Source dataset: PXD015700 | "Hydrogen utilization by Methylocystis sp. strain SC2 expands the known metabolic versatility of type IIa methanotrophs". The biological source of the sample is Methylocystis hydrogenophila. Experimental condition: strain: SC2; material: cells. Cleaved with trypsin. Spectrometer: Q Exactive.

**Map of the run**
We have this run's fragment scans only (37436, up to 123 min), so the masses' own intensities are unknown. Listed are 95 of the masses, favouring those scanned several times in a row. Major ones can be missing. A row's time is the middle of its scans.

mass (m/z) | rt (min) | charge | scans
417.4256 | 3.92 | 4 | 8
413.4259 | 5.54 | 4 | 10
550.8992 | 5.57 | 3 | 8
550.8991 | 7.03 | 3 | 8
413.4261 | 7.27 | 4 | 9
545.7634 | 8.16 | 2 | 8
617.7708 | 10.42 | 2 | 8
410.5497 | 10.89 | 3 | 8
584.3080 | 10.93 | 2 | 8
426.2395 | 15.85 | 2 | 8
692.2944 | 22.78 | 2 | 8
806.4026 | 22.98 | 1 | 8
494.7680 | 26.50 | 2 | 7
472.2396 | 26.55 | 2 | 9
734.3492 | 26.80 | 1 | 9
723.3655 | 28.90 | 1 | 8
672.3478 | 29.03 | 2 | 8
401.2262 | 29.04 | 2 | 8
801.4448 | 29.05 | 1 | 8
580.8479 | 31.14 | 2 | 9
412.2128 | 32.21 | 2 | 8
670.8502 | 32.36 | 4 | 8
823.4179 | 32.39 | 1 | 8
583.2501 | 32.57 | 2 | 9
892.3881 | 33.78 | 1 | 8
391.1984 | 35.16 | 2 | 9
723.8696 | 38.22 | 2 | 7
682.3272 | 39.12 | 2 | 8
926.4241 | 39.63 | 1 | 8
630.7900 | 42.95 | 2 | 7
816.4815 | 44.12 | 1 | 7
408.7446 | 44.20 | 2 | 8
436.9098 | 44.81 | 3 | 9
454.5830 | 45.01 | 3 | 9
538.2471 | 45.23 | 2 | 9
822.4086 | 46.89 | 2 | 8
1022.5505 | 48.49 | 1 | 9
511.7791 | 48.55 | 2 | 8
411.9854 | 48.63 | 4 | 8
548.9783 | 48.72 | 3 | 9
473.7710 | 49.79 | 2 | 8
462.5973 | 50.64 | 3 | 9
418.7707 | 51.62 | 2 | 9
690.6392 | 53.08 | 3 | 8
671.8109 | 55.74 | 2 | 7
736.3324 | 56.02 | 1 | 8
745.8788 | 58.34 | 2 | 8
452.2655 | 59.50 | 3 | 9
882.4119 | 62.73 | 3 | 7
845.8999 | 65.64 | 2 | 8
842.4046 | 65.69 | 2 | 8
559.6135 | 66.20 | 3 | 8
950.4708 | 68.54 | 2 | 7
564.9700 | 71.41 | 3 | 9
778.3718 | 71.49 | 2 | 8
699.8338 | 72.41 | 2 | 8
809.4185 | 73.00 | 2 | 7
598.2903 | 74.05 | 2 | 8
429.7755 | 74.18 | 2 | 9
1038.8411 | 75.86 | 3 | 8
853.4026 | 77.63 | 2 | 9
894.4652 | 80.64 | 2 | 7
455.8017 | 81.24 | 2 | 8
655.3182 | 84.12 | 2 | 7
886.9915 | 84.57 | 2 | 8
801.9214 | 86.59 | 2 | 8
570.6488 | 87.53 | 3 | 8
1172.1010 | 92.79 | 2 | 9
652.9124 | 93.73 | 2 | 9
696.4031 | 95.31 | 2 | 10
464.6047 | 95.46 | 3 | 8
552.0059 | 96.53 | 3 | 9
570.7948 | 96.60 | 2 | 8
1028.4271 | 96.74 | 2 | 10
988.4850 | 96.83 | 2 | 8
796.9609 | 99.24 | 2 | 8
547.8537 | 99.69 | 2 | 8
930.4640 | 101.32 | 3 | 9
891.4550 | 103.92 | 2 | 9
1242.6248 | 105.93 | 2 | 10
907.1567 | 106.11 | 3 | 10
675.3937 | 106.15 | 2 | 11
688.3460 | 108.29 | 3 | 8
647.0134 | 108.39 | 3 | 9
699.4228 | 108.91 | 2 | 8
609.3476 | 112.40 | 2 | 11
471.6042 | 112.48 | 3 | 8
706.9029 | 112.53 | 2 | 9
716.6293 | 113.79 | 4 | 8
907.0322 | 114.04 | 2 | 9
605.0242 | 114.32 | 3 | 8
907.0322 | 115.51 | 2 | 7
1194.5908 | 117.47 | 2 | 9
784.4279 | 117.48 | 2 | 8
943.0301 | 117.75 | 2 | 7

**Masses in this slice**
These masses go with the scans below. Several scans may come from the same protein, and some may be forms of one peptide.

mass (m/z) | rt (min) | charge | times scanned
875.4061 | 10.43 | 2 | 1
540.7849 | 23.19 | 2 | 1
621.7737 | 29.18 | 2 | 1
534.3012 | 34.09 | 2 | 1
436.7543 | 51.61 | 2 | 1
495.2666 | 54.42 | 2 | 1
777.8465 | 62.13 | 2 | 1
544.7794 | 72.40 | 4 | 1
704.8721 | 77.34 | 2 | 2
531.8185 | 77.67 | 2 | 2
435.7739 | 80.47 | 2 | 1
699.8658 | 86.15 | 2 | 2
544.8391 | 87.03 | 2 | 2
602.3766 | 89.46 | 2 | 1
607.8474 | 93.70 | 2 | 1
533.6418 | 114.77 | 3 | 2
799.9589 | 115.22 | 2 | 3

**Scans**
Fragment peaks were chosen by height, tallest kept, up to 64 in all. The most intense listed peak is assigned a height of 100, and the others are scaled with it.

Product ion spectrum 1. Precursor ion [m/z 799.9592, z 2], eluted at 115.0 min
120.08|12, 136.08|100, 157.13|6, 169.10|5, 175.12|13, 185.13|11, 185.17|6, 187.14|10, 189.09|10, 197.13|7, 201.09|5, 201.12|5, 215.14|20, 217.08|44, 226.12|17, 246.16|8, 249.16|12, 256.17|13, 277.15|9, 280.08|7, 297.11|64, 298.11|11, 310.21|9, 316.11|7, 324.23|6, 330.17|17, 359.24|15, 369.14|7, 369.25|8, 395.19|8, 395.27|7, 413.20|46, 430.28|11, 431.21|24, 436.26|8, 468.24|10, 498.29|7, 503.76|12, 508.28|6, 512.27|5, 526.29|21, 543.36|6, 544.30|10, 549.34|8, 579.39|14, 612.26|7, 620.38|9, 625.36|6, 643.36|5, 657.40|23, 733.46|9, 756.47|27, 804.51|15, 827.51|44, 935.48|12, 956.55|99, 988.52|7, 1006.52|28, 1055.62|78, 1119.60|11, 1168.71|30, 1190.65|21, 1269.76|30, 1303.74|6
Interpreted peaks: 175.12 y1 | 246.16 y2 | 359.24 y3 | 430.28 y4 | 543.36 y5 | 657.40 y6 | 756.47 y7 | 827.51 y8 | 956.55 y9 | 1055.62 y10 | 1168.71 y11 | 1269.76 y12 | 217.08 b2 | 330.17 b3 | 431.21 b4 | 544.30 b5 | 643.36 b6 | 413.20 b4-H2O | 526.29 b5-H2O | 625.36 b6-H2O | 189.09 a2 | 157.13 internal LA-CO | 185.13 internal LA | 187.14 internal IT-CO | 197.13 internal IT-H2O | 201.09 internal EA | 215.14 internal IT | 256.17 internal ALA | 369.25 internal LALA
Suggested sequence: SEITLVEAVNLALAR
Confidence in the match: secure, 99%

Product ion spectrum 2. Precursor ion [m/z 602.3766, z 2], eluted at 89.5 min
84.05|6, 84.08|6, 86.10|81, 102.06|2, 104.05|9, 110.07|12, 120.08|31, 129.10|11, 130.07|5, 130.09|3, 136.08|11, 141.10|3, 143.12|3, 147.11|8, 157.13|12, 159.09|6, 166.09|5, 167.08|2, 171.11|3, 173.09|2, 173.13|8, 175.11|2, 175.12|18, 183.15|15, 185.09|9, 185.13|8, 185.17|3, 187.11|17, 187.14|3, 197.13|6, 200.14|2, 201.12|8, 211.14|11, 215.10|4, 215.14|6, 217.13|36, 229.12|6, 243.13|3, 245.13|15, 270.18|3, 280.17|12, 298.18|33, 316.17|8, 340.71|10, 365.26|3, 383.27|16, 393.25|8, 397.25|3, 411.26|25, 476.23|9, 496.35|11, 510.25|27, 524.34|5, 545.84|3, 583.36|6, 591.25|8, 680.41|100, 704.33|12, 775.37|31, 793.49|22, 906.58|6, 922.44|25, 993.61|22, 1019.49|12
Interpreted peaks: 175.12 y1 | 583.36 y5 | 680.41 y6 | 340.71 y6++ | 793.49 y7 | 397.25 y7++ | 906.58 y8 | 993.61 y9 | 545.84 y10++ | 211.14 b2 | 298.18 b3 | 411.26 b4 | 524.34 b5 | 280.17 b3-H2O | 393.25 b4-H2O | 183.15 a2 | 270.18 a3 | 383.27 a4 | 496.35 a5 | 167.08 internal PS-H2O | 173.13 internal SI-CO | 185.09 internal PS | 187.14 internal LT-CO | 197.13 internal LT-H2O | 201.12 internal SI | 215.14 internal LT | 86.10 Imm-L/I
Suggested sequence: LPSILPPLTPR
Confidence in the match: secure, 99%
Probably co-isolated: LAPFALDWDR, charge 2, m/z 602.31; its peaks: 185.13 b2 | 476.23 y3 | 591.25 y4 | 704.33 y5 | 775.37 y6 | 922.44 y7 | 1019.49 y8

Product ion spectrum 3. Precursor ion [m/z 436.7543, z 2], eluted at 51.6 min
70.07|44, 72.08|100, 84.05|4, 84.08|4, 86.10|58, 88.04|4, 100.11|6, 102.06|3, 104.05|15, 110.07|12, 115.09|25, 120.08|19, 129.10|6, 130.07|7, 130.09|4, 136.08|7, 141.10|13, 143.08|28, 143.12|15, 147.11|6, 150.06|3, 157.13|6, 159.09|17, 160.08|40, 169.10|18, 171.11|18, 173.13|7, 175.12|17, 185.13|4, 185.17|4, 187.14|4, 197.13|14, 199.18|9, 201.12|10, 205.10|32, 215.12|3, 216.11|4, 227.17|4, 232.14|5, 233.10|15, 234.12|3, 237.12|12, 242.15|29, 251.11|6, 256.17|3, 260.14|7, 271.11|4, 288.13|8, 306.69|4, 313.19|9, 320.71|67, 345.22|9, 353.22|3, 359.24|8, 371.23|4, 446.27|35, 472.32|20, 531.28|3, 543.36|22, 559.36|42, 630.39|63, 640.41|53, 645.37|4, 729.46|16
Interpreted peaks: 175.12 y1 | 359.24 y3 | 472.32 y4 | 543.36 y5 | 640.41 y6 | 320.71 y6++ | 371.23 y7++ | 233.10 b2 | 205.10 a2 | 256.17 internal ALA | 353.22 internal PALA | 70.07 Imm-P | 86.10 Imm-L/I | 104.05 Imm-M
Suggested sequence: MTPALAIR
Confidence in the match: secure, 99%

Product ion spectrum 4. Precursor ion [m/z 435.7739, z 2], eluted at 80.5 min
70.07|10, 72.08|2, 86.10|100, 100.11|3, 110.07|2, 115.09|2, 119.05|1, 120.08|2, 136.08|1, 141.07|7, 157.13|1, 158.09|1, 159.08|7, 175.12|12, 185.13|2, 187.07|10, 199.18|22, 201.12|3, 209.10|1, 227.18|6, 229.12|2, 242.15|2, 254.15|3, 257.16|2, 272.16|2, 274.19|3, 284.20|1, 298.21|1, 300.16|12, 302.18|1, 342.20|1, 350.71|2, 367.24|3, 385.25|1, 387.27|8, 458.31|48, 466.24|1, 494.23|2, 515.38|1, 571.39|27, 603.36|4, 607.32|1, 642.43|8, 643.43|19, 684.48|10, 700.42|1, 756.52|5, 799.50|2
Interpreted peaks: 175.12 y1 | 274.19 y2 | 387.27 y3 | 458.31 y4 | 571.39 y5 | 684.48 y6 | 799.50 y7 | 187.07 b2 | 300.16 b3 | 158.09 y1-NH3 | 257.16 y2-NH3 | 159.08 a2 | 272.16 a3 | 157.13 internal LA-CO | 185.13 internal LA | 199.18 internal LL-CO | 201.12 internal DL-CO | 227.18 internal LL | 229.12 internal DL | 284.20 internal ALV | 298.21 internal LLA | 342.20 internal DLL | 72.08 Imm-V | 86.10 Imm-L/I
Suggested sequence: ADLLALVR
Confidence in the match: secure, 99%

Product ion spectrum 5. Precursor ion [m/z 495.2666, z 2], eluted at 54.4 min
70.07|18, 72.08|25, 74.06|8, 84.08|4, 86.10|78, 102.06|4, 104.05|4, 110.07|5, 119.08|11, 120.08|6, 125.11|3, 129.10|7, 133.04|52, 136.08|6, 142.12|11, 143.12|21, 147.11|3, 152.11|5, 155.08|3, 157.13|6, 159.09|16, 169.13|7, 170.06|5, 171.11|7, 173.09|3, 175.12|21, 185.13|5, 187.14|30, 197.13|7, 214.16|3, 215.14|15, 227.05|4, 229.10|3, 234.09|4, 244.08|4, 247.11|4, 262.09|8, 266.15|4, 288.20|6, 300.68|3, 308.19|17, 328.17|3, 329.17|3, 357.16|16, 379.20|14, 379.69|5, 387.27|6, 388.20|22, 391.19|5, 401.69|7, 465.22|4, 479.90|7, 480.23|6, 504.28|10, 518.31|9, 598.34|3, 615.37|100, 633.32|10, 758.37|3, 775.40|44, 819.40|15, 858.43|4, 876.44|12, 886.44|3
Interpreted peaks: 175.12 y1 | 288.20 y2 | 387.27 y3 | 518.31 y4 | 615.37 y5 | 308.19 y5++ | 775.40 y6 | 388.20 y6++ | 876.44 y7 | 215.14 b2 | 598.34 y5-NH3 | 758.37 y6-NH3 | 858.43 y7-H2O | 197.13 b2-H2O | 357.16 b3-H2O | 187.14 a2 | 229.10 internal PM | 234.09 internal TC(cam)-CO | 244.08 internal TC(cam)-H2O | 262.09 internal TC(cam) | 328.17 internal PMV | 70.07 Imm-P | 72.08 Imm-V | 74.06 Imm-T | 86.10 Imm-L/I | 104.05 Imm-M | 133.04 Imm-C(cam)
Suggested sequence: LTC(cam)PMVLR
Confidence in the match: secure, 99%
Probably co-isolated: AVWELSER, charge 2, m/z 495.26; its peaks: 171.11 b2 | 391.19 y3 | 504.28 y4 | 633.32 y5 | 819.40 y6

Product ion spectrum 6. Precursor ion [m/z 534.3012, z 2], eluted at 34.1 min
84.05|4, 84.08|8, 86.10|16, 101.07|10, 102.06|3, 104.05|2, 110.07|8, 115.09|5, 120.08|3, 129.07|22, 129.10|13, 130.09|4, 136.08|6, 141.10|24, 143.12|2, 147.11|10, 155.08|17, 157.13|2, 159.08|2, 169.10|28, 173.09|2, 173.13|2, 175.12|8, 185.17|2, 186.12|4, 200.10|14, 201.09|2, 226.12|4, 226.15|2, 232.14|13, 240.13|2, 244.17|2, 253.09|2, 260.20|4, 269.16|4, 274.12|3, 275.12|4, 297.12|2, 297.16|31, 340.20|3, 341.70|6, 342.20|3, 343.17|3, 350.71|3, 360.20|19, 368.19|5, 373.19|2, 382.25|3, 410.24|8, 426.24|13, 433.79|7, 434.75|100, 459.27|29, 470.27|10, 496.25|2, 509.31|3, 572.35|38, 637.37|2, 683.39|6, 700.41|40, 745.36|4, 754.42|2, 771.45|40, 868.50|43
Interpreted peaks: 175.12 y1 | 232.14 y2 | 360.20 y3 | 459.27 y4 | 572.35 y5 | 700.41 y6 | 350.71 y6++ | 771.45 y7 | 868.50 y8 | 434.75 y8++ | 470.27 y9++ | 129.07 b2 | 200.10 b3 | 297.16 b4 | 368.19 b5 | 496.25 b6 | 343.17 y3-NH3 | 683.39 y6-NH3 | 754.42 y7-NH3 | 426.24 y8-NH3++ | 101.07 a2 | 269.16 a4 | 340.20 a5 | 141.10 internal AP-CO | 169.10 internal AP | 226.12 internal GAP | 240.13 internal APA | 410.24 internal PAQL | 509.31 internal PAQLV | 637.37 internal PAQLVQ | 84.05 Imm-Q-NH3 | 86.10 Imm-L/I
Suggested sequence: AGAPAQLVQGR
Confidence in the match: secure, 99%

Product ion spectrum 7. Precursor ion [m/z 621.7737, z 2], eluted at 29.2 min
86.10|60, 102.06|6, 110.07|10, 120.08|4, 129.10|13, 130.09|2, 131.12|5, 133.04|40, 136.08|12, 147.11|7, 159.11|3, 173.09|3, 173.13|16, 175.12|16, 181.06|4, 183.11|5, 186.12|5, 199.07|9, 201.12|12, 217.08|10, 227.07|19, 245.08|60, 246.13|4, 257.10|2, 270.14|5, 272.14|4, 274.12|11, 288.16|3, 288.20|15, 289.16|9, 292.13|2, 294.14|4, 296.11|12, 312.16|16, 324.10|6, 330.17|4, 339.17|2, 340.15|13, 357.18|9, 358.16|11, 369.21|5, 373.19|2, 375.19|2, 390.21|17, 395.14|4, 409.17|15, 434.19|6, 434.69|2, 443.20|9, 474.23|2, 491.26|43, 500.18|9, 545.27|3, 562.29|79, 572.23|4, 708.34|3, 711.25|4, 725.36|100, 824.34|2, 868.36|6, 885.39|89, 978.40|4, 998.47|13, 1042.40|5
Interpreted peaks: 175.12 y1 | 289.16 y2 | 390.21 y3 | 491.26 y4 | 562.29 y5 | 725.36 y6 | 885.39 y7 | 443.20 y7++ | 998.47 y8 | 245.08 b2 | 358.16 b3 | 272.14 y2-NH3 | 373.19 y3-NH3 | 474.23 y4-NH3 | 545.27 y5-NH3 | 708.34 y6-NH3 | 868.36 y7-NH3 | 434.19 y7-H2O++ | 434.69 y7-NH3++ | 227.07 b2-H2O | 340.15 b3-H2O | 500.18 b4-H2O | 102.06 a1 | 217.08 a2 | 330.17 a3 | 173.09 internal AT | 246.13 internal IC(cam)-CO | 274.12 internal IC(cam) | 296.11 internal C(cam)Y-CO | 324.10 internal C(cam)Y | 395.14 internal C(cam)YA | 86.10 Imm-L/I | 133.04 Imm-C(cam) | 136.08 Imm-Y
Suggested sequence: EDIC(cam)YATTNR
Confidence in the match: secure, 99%

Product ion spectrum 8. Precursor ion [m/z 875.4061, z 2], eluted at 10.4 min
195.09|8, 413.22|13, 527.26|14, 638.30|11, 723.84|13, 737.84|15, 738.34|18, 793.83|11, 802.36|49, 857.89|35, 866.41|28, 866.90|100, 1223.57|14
Interpreted peaks: 413.22 y3 | 527.26 y4 | 195.09 b2 | 638.30 b6 | 1223.57 b12 | 737.84 b14++ | 802.36 b15++ | 793.83 b15-NH3++ | 866.41 precursor-H2O++ | 866.90 precursor-NH3++ | 738.34 b14++ isotope
Suggested sequence: GHGTERPGSC(cam)ALNHEK
Confidence in the match: probable, 90%

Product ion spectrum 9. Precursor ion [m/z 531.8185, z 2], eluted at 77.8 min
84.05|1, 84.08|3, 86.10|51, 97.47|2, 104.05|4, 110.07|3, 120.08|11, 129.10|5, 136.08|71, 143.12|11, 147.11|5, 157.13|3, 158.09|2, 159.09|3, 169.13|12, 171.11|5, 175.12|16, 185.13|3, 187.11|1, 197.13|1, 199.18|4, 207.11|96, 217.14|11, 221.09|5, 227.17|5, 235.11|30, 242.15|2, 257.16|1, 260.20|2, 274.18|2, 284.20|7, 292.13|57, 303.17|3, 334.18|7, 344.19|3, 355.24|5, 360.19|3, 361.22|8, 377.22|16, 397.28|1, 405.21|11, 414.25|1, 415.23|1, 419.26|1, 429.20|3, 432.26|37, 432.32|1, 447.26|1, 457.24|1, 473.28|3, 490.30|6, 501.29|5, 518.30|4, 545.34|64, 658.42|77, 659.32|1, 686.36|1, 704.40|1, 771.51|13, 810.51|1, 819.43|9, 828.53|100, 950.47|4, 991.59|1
Interpreted peaks: 175.12 y1 | 274.18 y2 | 361.22 y3 | 432.26 y4 | 545.34 y5 | 658.42 y6 | 771.51 y7 | 828.53 y8 | 991.59 y9 | 235.11 b2 | 292.13 b3 | 405.21 b4 | 518.30 b5 | 158.09 y1-NH3 | 257.16 y2-NH3 | 344.19 y3-NH3 | 415.23 y4-NH3 | 810.51 y8-H2O | 207.11 a2 | 377.22 a4 | 490.30 a5 | 143.12 internal GL-CO | 157.13 internal LA-CO | 171.11 internal GL | 185.13 internal LA | 187.11 internal SV | 199.18 internal LL-CO | 221.09 internal YG | 227.17 internal LL | 284.20 internal GLL | 334.18 internal YGL | 397.28 internal GLLL | 86.10 Imm-L/I | 136.08 Imm-Y
Suggested sequence: AYGLLLASVR
Confidence in the match: secure, 99%

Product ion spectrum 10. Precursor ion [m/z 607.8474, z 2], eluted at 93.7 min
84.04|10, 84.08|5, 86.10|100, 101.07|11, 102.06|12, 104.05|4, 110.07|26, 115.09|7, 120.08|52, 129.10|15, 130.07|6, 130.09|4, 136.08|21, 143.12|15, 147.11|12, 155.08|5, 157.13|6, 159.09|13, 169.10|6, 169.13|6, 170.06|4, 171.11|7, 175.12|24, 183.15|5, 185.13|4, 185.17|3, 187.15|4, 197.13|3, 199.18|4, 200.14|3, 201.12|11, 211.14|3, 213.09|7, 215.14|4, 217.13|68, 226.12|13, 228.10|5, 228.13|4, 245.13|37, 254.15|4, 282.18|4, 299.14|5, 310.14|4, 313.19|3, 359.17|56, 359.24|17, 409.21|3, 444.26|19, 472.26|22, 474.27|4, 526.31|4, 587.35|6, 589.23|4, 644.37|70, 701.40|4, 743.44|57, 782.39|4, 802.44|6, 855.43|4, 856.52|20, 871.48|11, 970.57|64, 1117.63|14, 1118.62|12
Interpreted peaks: 175.12 y1 | 359.24 y3 | 474.27 y4 | 587.35 y5 | 644.37 y6 | 743.44 y7 | 856.52 y8 | 970.57 y9 | 1117.63 y10 | 245.13 b2 | 359.17 b3 | 472.26 b4 | 217.13 a2 | 444.26 a4 | 143.12 internal GL-CO | 157.13 internal AL-CO | 171.11 internal GL | 185.13 internal AL | 200.14 internal NL-CO | 228.13 internal NL | 86.10 Imm-L/I | 120.08 Imm-F
Suggested sequence: PFNLVGLDALR
Confidence in the match: secure, 99%

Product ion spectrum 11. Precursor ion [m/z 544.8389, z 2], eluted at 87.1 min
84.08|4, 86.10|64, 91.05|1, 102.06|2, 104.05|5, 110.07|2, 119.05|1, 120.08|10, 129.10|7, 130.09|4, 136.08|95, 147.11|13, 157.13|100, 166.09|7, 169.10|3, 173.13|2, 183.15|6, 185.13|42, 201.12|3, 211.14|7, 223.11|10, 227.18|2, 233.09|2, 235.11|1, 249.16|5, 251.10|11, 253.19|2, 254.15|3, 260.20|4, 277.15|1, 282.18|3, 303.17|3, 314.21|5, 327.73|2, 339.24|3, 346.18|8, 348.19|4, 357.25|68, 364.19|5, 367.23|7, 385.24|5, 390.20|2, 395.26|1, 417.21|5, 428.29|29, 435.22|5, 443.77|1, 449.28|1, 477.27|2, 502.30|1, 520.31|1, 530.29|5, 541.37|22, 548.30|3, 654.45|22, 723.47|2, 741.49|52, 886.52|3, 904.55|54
Interpreted peaks: 147.11 y1 | 260.20 y2 | 357.25 y3 | 428.29 y4 | 541.37 y5 | 654.45 y6 | 327.73 y6++ | 741.49 y7 | 904.55 y8 | 185.13 b2 | 348.19 b3 | 435.22 b4 | 548.30 b5 | 129.10 y1-H2O | 130.09 y1-NH3 | 339.24 y3-H2O | 723.47 y7-H2O | 443.77 y8-H2O++ | 417.21 b4-H2O | 530.29 b5-H2O | 157.13 a2 | 520.31 a5 | 169.10 internal AP | 173.13 internal SL-CO | 183.15 internal PI-CO | 201.12 internal SL | 211.14 internal PI | 223.11 internal YS-CO | 227.18 internal LL | 233.09 internal YS-H2O | 249.16 internal LY-CO | 251.10 internal YS | 277.15 internal LY | 282.18 internal LAP | 314.21 internal SLL | 346.18 internal LYS-H2O | 364.19 internal LYS | 385.24 internal SLLA | 395.26 internal LLAP | 477.27 internal LYSL | 84.08 Imm-K-NH3 | 86.10 Imm-L/I | 136.08 Imm-Y
Suggested sequence: ALYSLLAPIK
Confidence in the match: secure, 99%

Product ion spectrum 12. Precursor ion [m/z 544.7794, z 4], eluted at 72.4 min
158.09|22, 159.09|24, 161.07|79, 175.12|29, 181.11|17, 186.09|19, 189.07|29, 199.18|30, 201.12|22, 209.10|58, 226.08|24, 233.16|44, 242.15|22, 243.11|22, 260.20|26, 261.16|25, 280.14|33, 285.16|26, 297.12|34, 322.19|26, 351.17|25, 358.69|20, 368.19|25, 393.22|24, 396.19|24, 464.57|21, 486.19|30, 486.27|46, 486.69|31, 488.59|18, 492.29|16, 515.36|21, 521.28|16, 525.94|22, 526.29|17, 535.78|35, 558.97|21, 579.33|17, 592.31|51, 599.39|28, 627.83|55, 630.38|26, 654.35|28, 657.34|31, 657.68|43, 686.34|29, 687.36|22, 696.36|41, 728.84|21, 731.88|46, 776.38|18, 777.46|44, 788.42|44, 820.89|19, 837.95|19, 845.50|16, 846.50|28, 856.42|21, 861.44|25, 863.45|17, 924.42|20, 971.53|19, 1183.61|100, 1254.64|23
Interpreted peaks: nothing assigned
Suggested sequence: not identified

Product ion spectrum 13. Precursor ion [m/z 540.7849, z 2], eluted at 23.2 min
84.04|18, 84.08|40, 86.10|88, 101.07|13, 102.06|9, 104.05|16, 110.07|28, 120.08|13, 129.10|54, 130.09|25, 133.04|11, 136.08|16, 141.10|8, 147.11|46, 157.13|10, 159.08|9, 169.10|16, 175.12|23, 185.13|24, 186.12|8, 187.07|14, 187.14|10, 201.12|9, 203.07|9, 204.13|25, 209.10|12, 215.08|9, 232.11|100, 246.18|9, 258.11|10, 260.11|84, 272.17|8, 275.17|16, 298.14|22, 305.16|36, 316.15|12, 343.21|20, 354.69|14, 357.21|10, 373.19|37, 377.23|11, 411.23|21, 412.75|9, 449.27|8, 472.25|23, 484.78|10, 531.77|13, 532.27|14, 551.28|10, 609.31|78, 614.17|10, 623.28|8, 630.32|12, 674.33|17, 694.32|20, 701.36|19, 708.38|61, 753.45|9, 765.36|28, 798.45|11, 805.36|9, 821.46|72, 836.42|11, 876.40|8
Interpreted peaks: 175.12 y1 | 272.17 y2 | 343.21 y3 | 708.38 y6 | 354.69 y6++ | 821.46 y7 | 411.23 y7++ | 260.11 b2 | 373.19 b3 | 472.25 b4 | 133.04 a1 | 232.11 a2 | 531.77 precursor-H2O++ | 532.27 precursor-NH3++ | 141.10 internal AP-CO | 169.10 internal AP | 298.14 internal EAP | 84.04 Imm-E-H2O | 86.10 Imm-L/I | 102.06 Imm-E | 110.07 Imm-H
Suggested sequence: C(cam)VIVHEAPR
Confidence in the match: secure, 99%
Probably co-isolated: DSLAAM(ox)TAER, charge 2, m/z 540.75; its peaks: 203.07 b2 | 316.15 b3 | 623.28 y5 | 694.32 y6 | 765.36 y7

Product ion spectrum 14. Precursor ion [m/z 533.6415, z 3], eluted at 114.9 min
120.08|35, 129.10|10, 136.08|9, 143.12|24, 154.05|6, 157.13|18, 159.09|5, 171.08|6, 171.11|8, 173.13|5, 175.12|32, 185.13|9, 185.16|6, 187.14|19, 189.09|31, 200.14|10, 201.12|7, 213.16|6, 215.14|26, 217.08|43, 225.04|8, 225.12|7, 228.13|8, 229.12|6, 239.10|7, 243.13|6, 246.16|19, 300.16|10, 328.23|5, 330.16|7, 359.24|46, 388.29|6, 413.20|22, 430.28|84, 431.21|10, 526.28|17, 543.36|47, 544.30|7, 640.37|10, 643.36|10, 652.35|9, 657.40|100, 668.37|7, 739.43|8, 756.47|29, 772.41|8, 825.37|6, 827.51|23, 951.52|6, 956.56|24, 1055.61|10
Same neutral mass as scan 1, in a different charge state and at about the same time. The peaks in common include that scan's y3, y4, y5, y6, y7, y8, y9 and y10.
Interpreted peaks: 175.12 y1 | 246.16 y2 | 359.24 y3 | 430.28 y4 | 543.36 y5 | 657.40 y6 | 756.47 y7 | 827.51 y8 | 956.56 y9 | 1055.61 y10 | 217.08 b2 | 330.16 b3 | 431.21 b4 | 544.30 b5 | 643.36 b6 | 772.41 b7 | 640.37 y6-NH3 | 413.20 b4-H2O | 526.28 b5-H2O | 189.09 a2 | 143.12 internal AV-CO | 157.13 internal LA-CO | 171.11 internal AV | 185.13 internal LA | 185.16 internal LV-CO | 187.14 internal IT-CO | 200.14 internal NL-CO | 201.12 internal VE-CO | 213.16 internal LV | 215.14 internal IT | 225.12 internal EI-H2O | 228.13 internal NL | 229.12 internal VE | 243.13 internal EI | 300.16 internal VEA
Suggested sequence: SEITLVEAVNLALAR
Confidence in the match: secure, 99%

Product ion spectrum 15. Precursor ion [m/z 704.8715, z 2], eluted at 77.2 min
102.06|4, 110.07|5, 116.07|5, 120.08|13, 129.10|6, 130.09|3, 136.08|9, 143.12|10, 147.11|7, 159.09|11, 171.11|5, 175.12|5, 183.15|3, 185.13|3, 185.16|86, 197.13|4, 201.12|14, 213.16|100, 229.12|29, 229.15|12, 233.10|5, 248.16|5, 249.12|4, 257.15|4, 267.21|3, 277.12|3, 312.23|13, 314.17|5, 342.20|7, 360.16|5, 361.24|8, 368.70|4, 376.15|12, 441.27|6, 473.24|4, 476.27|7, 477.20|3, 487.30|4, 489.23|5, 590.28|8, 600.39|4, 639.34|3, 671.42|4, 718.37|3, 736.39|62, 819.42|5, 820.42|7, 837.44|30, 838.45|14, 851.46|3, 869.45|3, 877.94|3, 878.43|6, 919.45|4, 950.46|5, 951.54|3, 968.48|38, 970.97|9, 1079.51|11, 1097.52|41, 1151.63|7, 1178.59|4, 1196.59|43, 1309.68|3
Interpreted peaks: 147.11 y1 | 248.16 y2 | 361.24 y3 | 476.27 y4 | 639.34 y5 | 736.39 y6 | 368.70 y6++ | 837.44 y7 | 968.48 y8 | 1097.52 y9 | 1196.59 y10 | 1309.68 y11 | 213.16 b2 | 312.23 b3 | 441.27 b4 | 129.10 y1-H2O | 130.09 y1-NH3 | 718.37 y6-H2O | 819.42 y7-H2O | 820.42 y7-NH3 | 950.46 y8-H2O | 1079.51 y9-H2O | 1178.59 y10-H2O | 590.28 y10-NH3++ | 185.16 a2 | 201.12 internal VE-CO | 229.12 internal VE | 233.10 internal MT | 342.20 internal LVE | 360.16 internal VEM | 376.15 internal PYD | 473.24 internal LVEM | 477.20 internal TPYD | 489.23 internal PYDL | 102.06 Imm-E | 136.08 Imm-Y
Suggested sequence: VLVEMTPYDLTK
Confidence in the match: secure, 99%

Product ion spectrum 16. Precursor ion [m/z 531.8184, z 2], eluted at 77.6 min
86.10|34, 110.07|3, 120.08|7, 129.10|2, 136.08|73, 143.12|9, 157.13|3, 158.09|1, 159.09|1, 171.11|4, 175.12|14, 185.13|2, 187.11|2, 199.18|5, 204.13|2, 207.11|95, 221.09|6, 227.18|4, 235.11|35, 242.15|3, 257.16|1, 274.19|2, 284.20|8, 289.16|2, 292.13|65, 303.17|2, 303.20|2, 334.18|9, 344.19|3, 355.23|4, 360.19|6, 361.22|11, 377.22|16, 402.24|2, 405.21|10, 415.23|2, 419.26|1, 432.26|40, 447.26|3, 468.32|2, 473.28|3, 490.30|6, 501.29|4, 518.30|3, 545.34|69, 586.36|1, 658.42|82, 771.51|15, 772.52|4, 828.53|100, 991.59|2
Same precursor as scan 9 and at about the same time. Recurring here: scan 9's y2, y3, y4, y5, y6, y7, y8 and y9.
Interpreted peaks: 175.12 y1 | 274.19 y2 | 361.22 y3 | 432.26 y4 | 545.34 y5 | 658.42 y6 | 771.51 y7 | 828.53 y8 | 991.59 y9 | 235.11 b2 | 292.13 b3 | 405.21 b4 | 518.30 b5 | 158.09 y1-NH3 | 257.16 y2-NH3 | 344.19 y3-NH3 | 415.23 y4-NH3 | 207.11 a2 | 377.22 a4 | 490.30 a5 | 143.12 internal GL-CO | 157.13 internal LA-CO | 171.11 internal GL | 185.13 internal LA | 187.11 internal SV | 199.18 internal LL-CO | 221.09 internal YG | 227.18 internal LL | 284.20 internal GLL | 334.18 internal YGL | 447.26 internal YGLL | 86.10 Imm-L/I | 136.08 Imm-Y
Suggested sequence: AYGLLLASVR
Confidence in the match: secure, 99%

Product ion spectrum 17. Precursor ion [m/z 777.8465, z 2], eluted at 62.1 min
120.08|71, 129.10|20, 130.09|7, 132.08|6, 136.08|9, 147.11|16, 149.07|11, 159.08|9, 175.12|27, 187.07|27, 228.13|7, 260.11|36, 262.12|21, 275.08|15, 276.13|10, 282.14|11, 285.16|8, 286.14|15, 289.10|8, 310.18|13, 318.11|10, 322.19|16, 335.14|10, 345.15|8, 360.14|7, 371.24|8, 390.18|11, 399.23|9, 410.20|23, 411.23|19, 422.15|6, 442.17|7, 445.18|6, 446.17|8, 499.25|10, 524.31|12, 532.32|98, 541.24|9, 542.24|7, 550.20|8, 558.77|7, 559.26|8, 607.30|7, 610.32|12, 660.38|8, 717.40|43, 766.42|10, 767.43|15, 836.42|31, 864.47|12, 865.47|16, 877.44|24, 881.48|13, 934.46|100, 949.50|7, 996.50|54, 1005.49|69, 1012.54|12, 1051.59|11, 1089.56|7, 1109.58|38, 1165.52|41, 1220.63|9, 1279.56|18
Interpreted peaks: 175.12 y1 | 322.19 y2 | 532.32 y4 | 660.38 y5 | 717.40 y6 | 877.44 y7 | 934.46 y8 | 1005.49 y9 | 1165.52 y10 | 1279.56 y11 | 276.13 b3 | 390.18 b4 | 550.20 b5 | 262.12 internal FN | 275.08 internal NC(cam) | 289.10 internal C(cam)AG | 422.15 internal FNC(cam) | 120.08 Imm-F
Suggested sequence: GAFNC(cam)AGC(cam)GQPLFR
Confidence in the match: secure, 99%

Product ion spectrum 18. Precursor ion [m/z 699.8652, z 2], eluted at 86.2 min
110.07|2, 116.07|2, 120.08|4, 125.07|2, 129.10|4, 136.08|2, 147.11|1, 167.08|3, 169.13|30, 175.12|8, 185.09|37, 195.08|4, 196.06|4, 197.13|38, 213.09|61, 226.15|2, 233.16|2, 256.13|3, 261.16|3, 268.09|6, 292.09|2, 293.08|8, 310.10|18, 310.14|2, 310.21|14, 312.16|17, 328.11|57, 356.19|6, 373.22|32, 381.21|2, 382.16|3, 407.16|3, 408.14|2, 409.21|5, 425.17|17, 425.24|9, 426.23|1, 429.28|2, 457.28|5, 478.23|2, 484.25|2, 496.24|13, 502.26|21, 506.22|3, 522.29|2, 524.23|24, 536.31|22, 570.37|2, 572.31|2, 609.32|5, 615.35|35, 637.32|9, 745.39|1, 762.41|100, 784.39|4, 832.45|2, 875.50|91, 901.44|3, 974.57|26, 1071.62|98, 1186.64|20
Interpreted peaks: 175.12 y1 | 373.22 y3 | 502.26 y4 | 615.35 y5 | 762.41 y6 | 875.50 y7 | 974.57 y8 | 1071.62 y9 | 536.31 y9++ | 1186.64 y10 | 213.09 b2 | 328.11 b3 | 425.17 b4 | 524.23 b5 | 637.32 b6 | 784.39 b7 | 356.19 y3-NH3 | 484.25 y4-H2O | 745.39 y6-NH3 | 195.08 b2-H2O | 310.10 b3-H2O | 407.16 b4-H2O | 506.22 b5-H2O | 185.09 a2 | 496.24 a5 | 609.32 a6 | 169.13 internal PV-CO | 197.13 internal PV | 233.16 internal IF-CO | 261.16 internal IF | 310.14 internal PDP | 310.21 internal PVI | 312.16 internal DPV | 409.21 internal PDPV | 425.24 internal DPVI | 457.28 internal PVIF | 522.29 internal PDPVI | 570.37 internal PVIFL | 120.08 Imm-F
Suggested sequence: DPDPVIFLEPTR
Confidence in the match: secure, 99%

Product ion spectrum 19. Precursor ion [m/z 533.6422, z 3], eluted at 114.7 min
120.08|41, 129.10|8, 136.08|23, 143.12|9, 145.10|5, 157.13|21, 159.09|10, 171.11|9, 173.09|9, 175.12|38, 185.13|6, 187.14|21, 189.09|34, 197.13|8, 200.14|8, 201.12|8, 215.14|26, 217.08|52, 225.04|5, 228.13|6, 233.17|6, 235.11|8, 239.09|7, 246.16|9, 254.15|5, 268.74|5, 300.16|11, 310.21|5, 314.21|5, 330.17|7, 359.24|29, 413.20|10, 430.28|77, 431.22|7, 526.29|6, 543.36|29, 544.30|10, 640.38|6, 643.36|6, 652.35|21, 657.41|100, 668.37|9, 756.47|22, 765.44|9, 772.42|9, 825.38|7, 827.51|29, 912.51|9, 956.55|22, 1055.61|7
The same neutral mass as scan 1, in a different charge state and at about the same time. The peaks in common include that scan's y3, y4, y5, y6, y7, y8, y9 and y10.
Interpreted peaks: 175.12 y1 | 246.16 y2 | 359.24 y3 | 430.28 y4 | 543.36 y5 | 657.41 y6 | 756.47 y7 | 827.51 y8 | 956.55 y9 | 1055.61 y10 | 217.08 b2 | 330.17 b3 | 431.22 b4 | 544.30 b5 | 640.38 y6-NH3 | 413.20 b4-H2O | 526.29 b5-H2O | 189.09 a2 | 143.12 internal AV-CO | 157.13 internal LA-CO | 171.11 internal AV | 185.13 internal LA | 187.14 internal IT-CO | 197.13 internal IT-H2O | 200.14 internal NL-CO | 215.14 internal IT | 228.13 internal NL | 300.16 internal VEA | 314.21 internal TLV
Suggested sequence: SEITLVEAVNLALAR
Confidence in the match: secure, 99%

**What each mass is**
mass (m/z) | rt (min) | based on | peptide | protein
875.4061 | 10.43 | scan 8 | GHGTERPGSC(cam)ALNHEK | msrB
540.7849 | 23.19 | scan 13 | C(cam)VIVHEAPR | Alpha-ketoacid dehydrogenase subunit beta (A0ABX6ELG1)
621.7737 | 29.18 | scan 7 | EDIC(cam)YATTNR | ispH1
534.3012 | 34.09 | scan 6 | AGAPAQLVQGR | ispH1
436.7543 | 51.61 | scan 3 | MTPALAIR | ATP-binding cassette domain-containing protein (A0A3G8M4I3)
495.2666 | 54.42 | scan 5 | LTC(cam)PMVLR | Alpha-ketoacid dehydrogenase subunit beta (A0ABX6ELG1)
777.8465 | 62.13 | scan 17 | GAFNC(cam)AGC(cam)GQPLFR | msrB
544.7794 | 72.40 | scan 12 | unknown | -
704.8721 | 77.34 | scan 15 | VLVEMTPYDLTK | infA
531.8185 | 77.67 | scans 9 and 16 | AYGLLLASVR | Alpha-ketoacid dehydrogenase subunit beta (A0ABX6ELG1)
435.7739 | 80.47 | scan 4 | ADLLALVR | ATP-binding cassette domain-containing protein (A0A3G8M4I3)
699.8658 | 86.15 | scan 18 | DPDPVIFLEPTR | Alpha-ketoacid dehydrogenase subunit beta (A0ABX6ELG1)
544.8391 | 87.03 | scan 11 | ALYSLLAPIK | Alpha-ketoacid dehydrogenase subunit beta (A0ABX6ELG1)
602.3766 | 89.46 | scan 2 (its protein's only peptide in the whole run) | LPSILPPLTPR | ATPase AAA (A0A9W6GSF8) (rests on one peptide)
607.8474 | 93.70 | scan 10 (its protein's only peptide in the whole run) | PFNLVGLDALR | Arsenical pump-driving ATPase (A0A9W6GUM4) (rests on one peptide)
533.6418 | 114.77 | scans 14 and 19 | SEITLVEAVNLALAR | a variant or close relative of Alpha-ketoacid dehydrogenase subunit beta (A0ABX6ELG1)
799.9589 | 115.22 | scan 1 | SEITLVEAVNLALAR | a variant or close relative of Alpha-ketoacid dehydrogenase subunit beta (A0ABX6ELG1)

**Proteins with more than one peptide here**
- Scans 1, 5, 9, 11, 13, 14, 16, 18 and 19: 6 peptides of Alpha-ketoacid dehydrogenase subunit beta (F7D13_12855, A0ABX6ELG1, Methylocystis rosea) or of its close relatives.
- Scans 3 and 4: 2 peptides of ATP-binding cassette domain-containing protein (EHO51_09040, A0A3G8M4I3, Methylocystis rosea). These scans cover residues 1-8 and 172-179 of its 248 residues.
- Scans 6 and 7: 2 peptides of 4-hydroxy-3-methylbut-2-enyl diphosphate reductase (ispH1, A0A9W6GTB9, Methylocystis echinoides). These scans cover residues 204-213 and 248-258 of its 322 residues.
- Scans 8 and 17: 2 peptides of peptide-methionine (R)-S-oxide reductase (msrB, A0ABX6EKY6, Methylocystis rosea). These scans cover residues 29-44 and 47-60 of its 133 residues.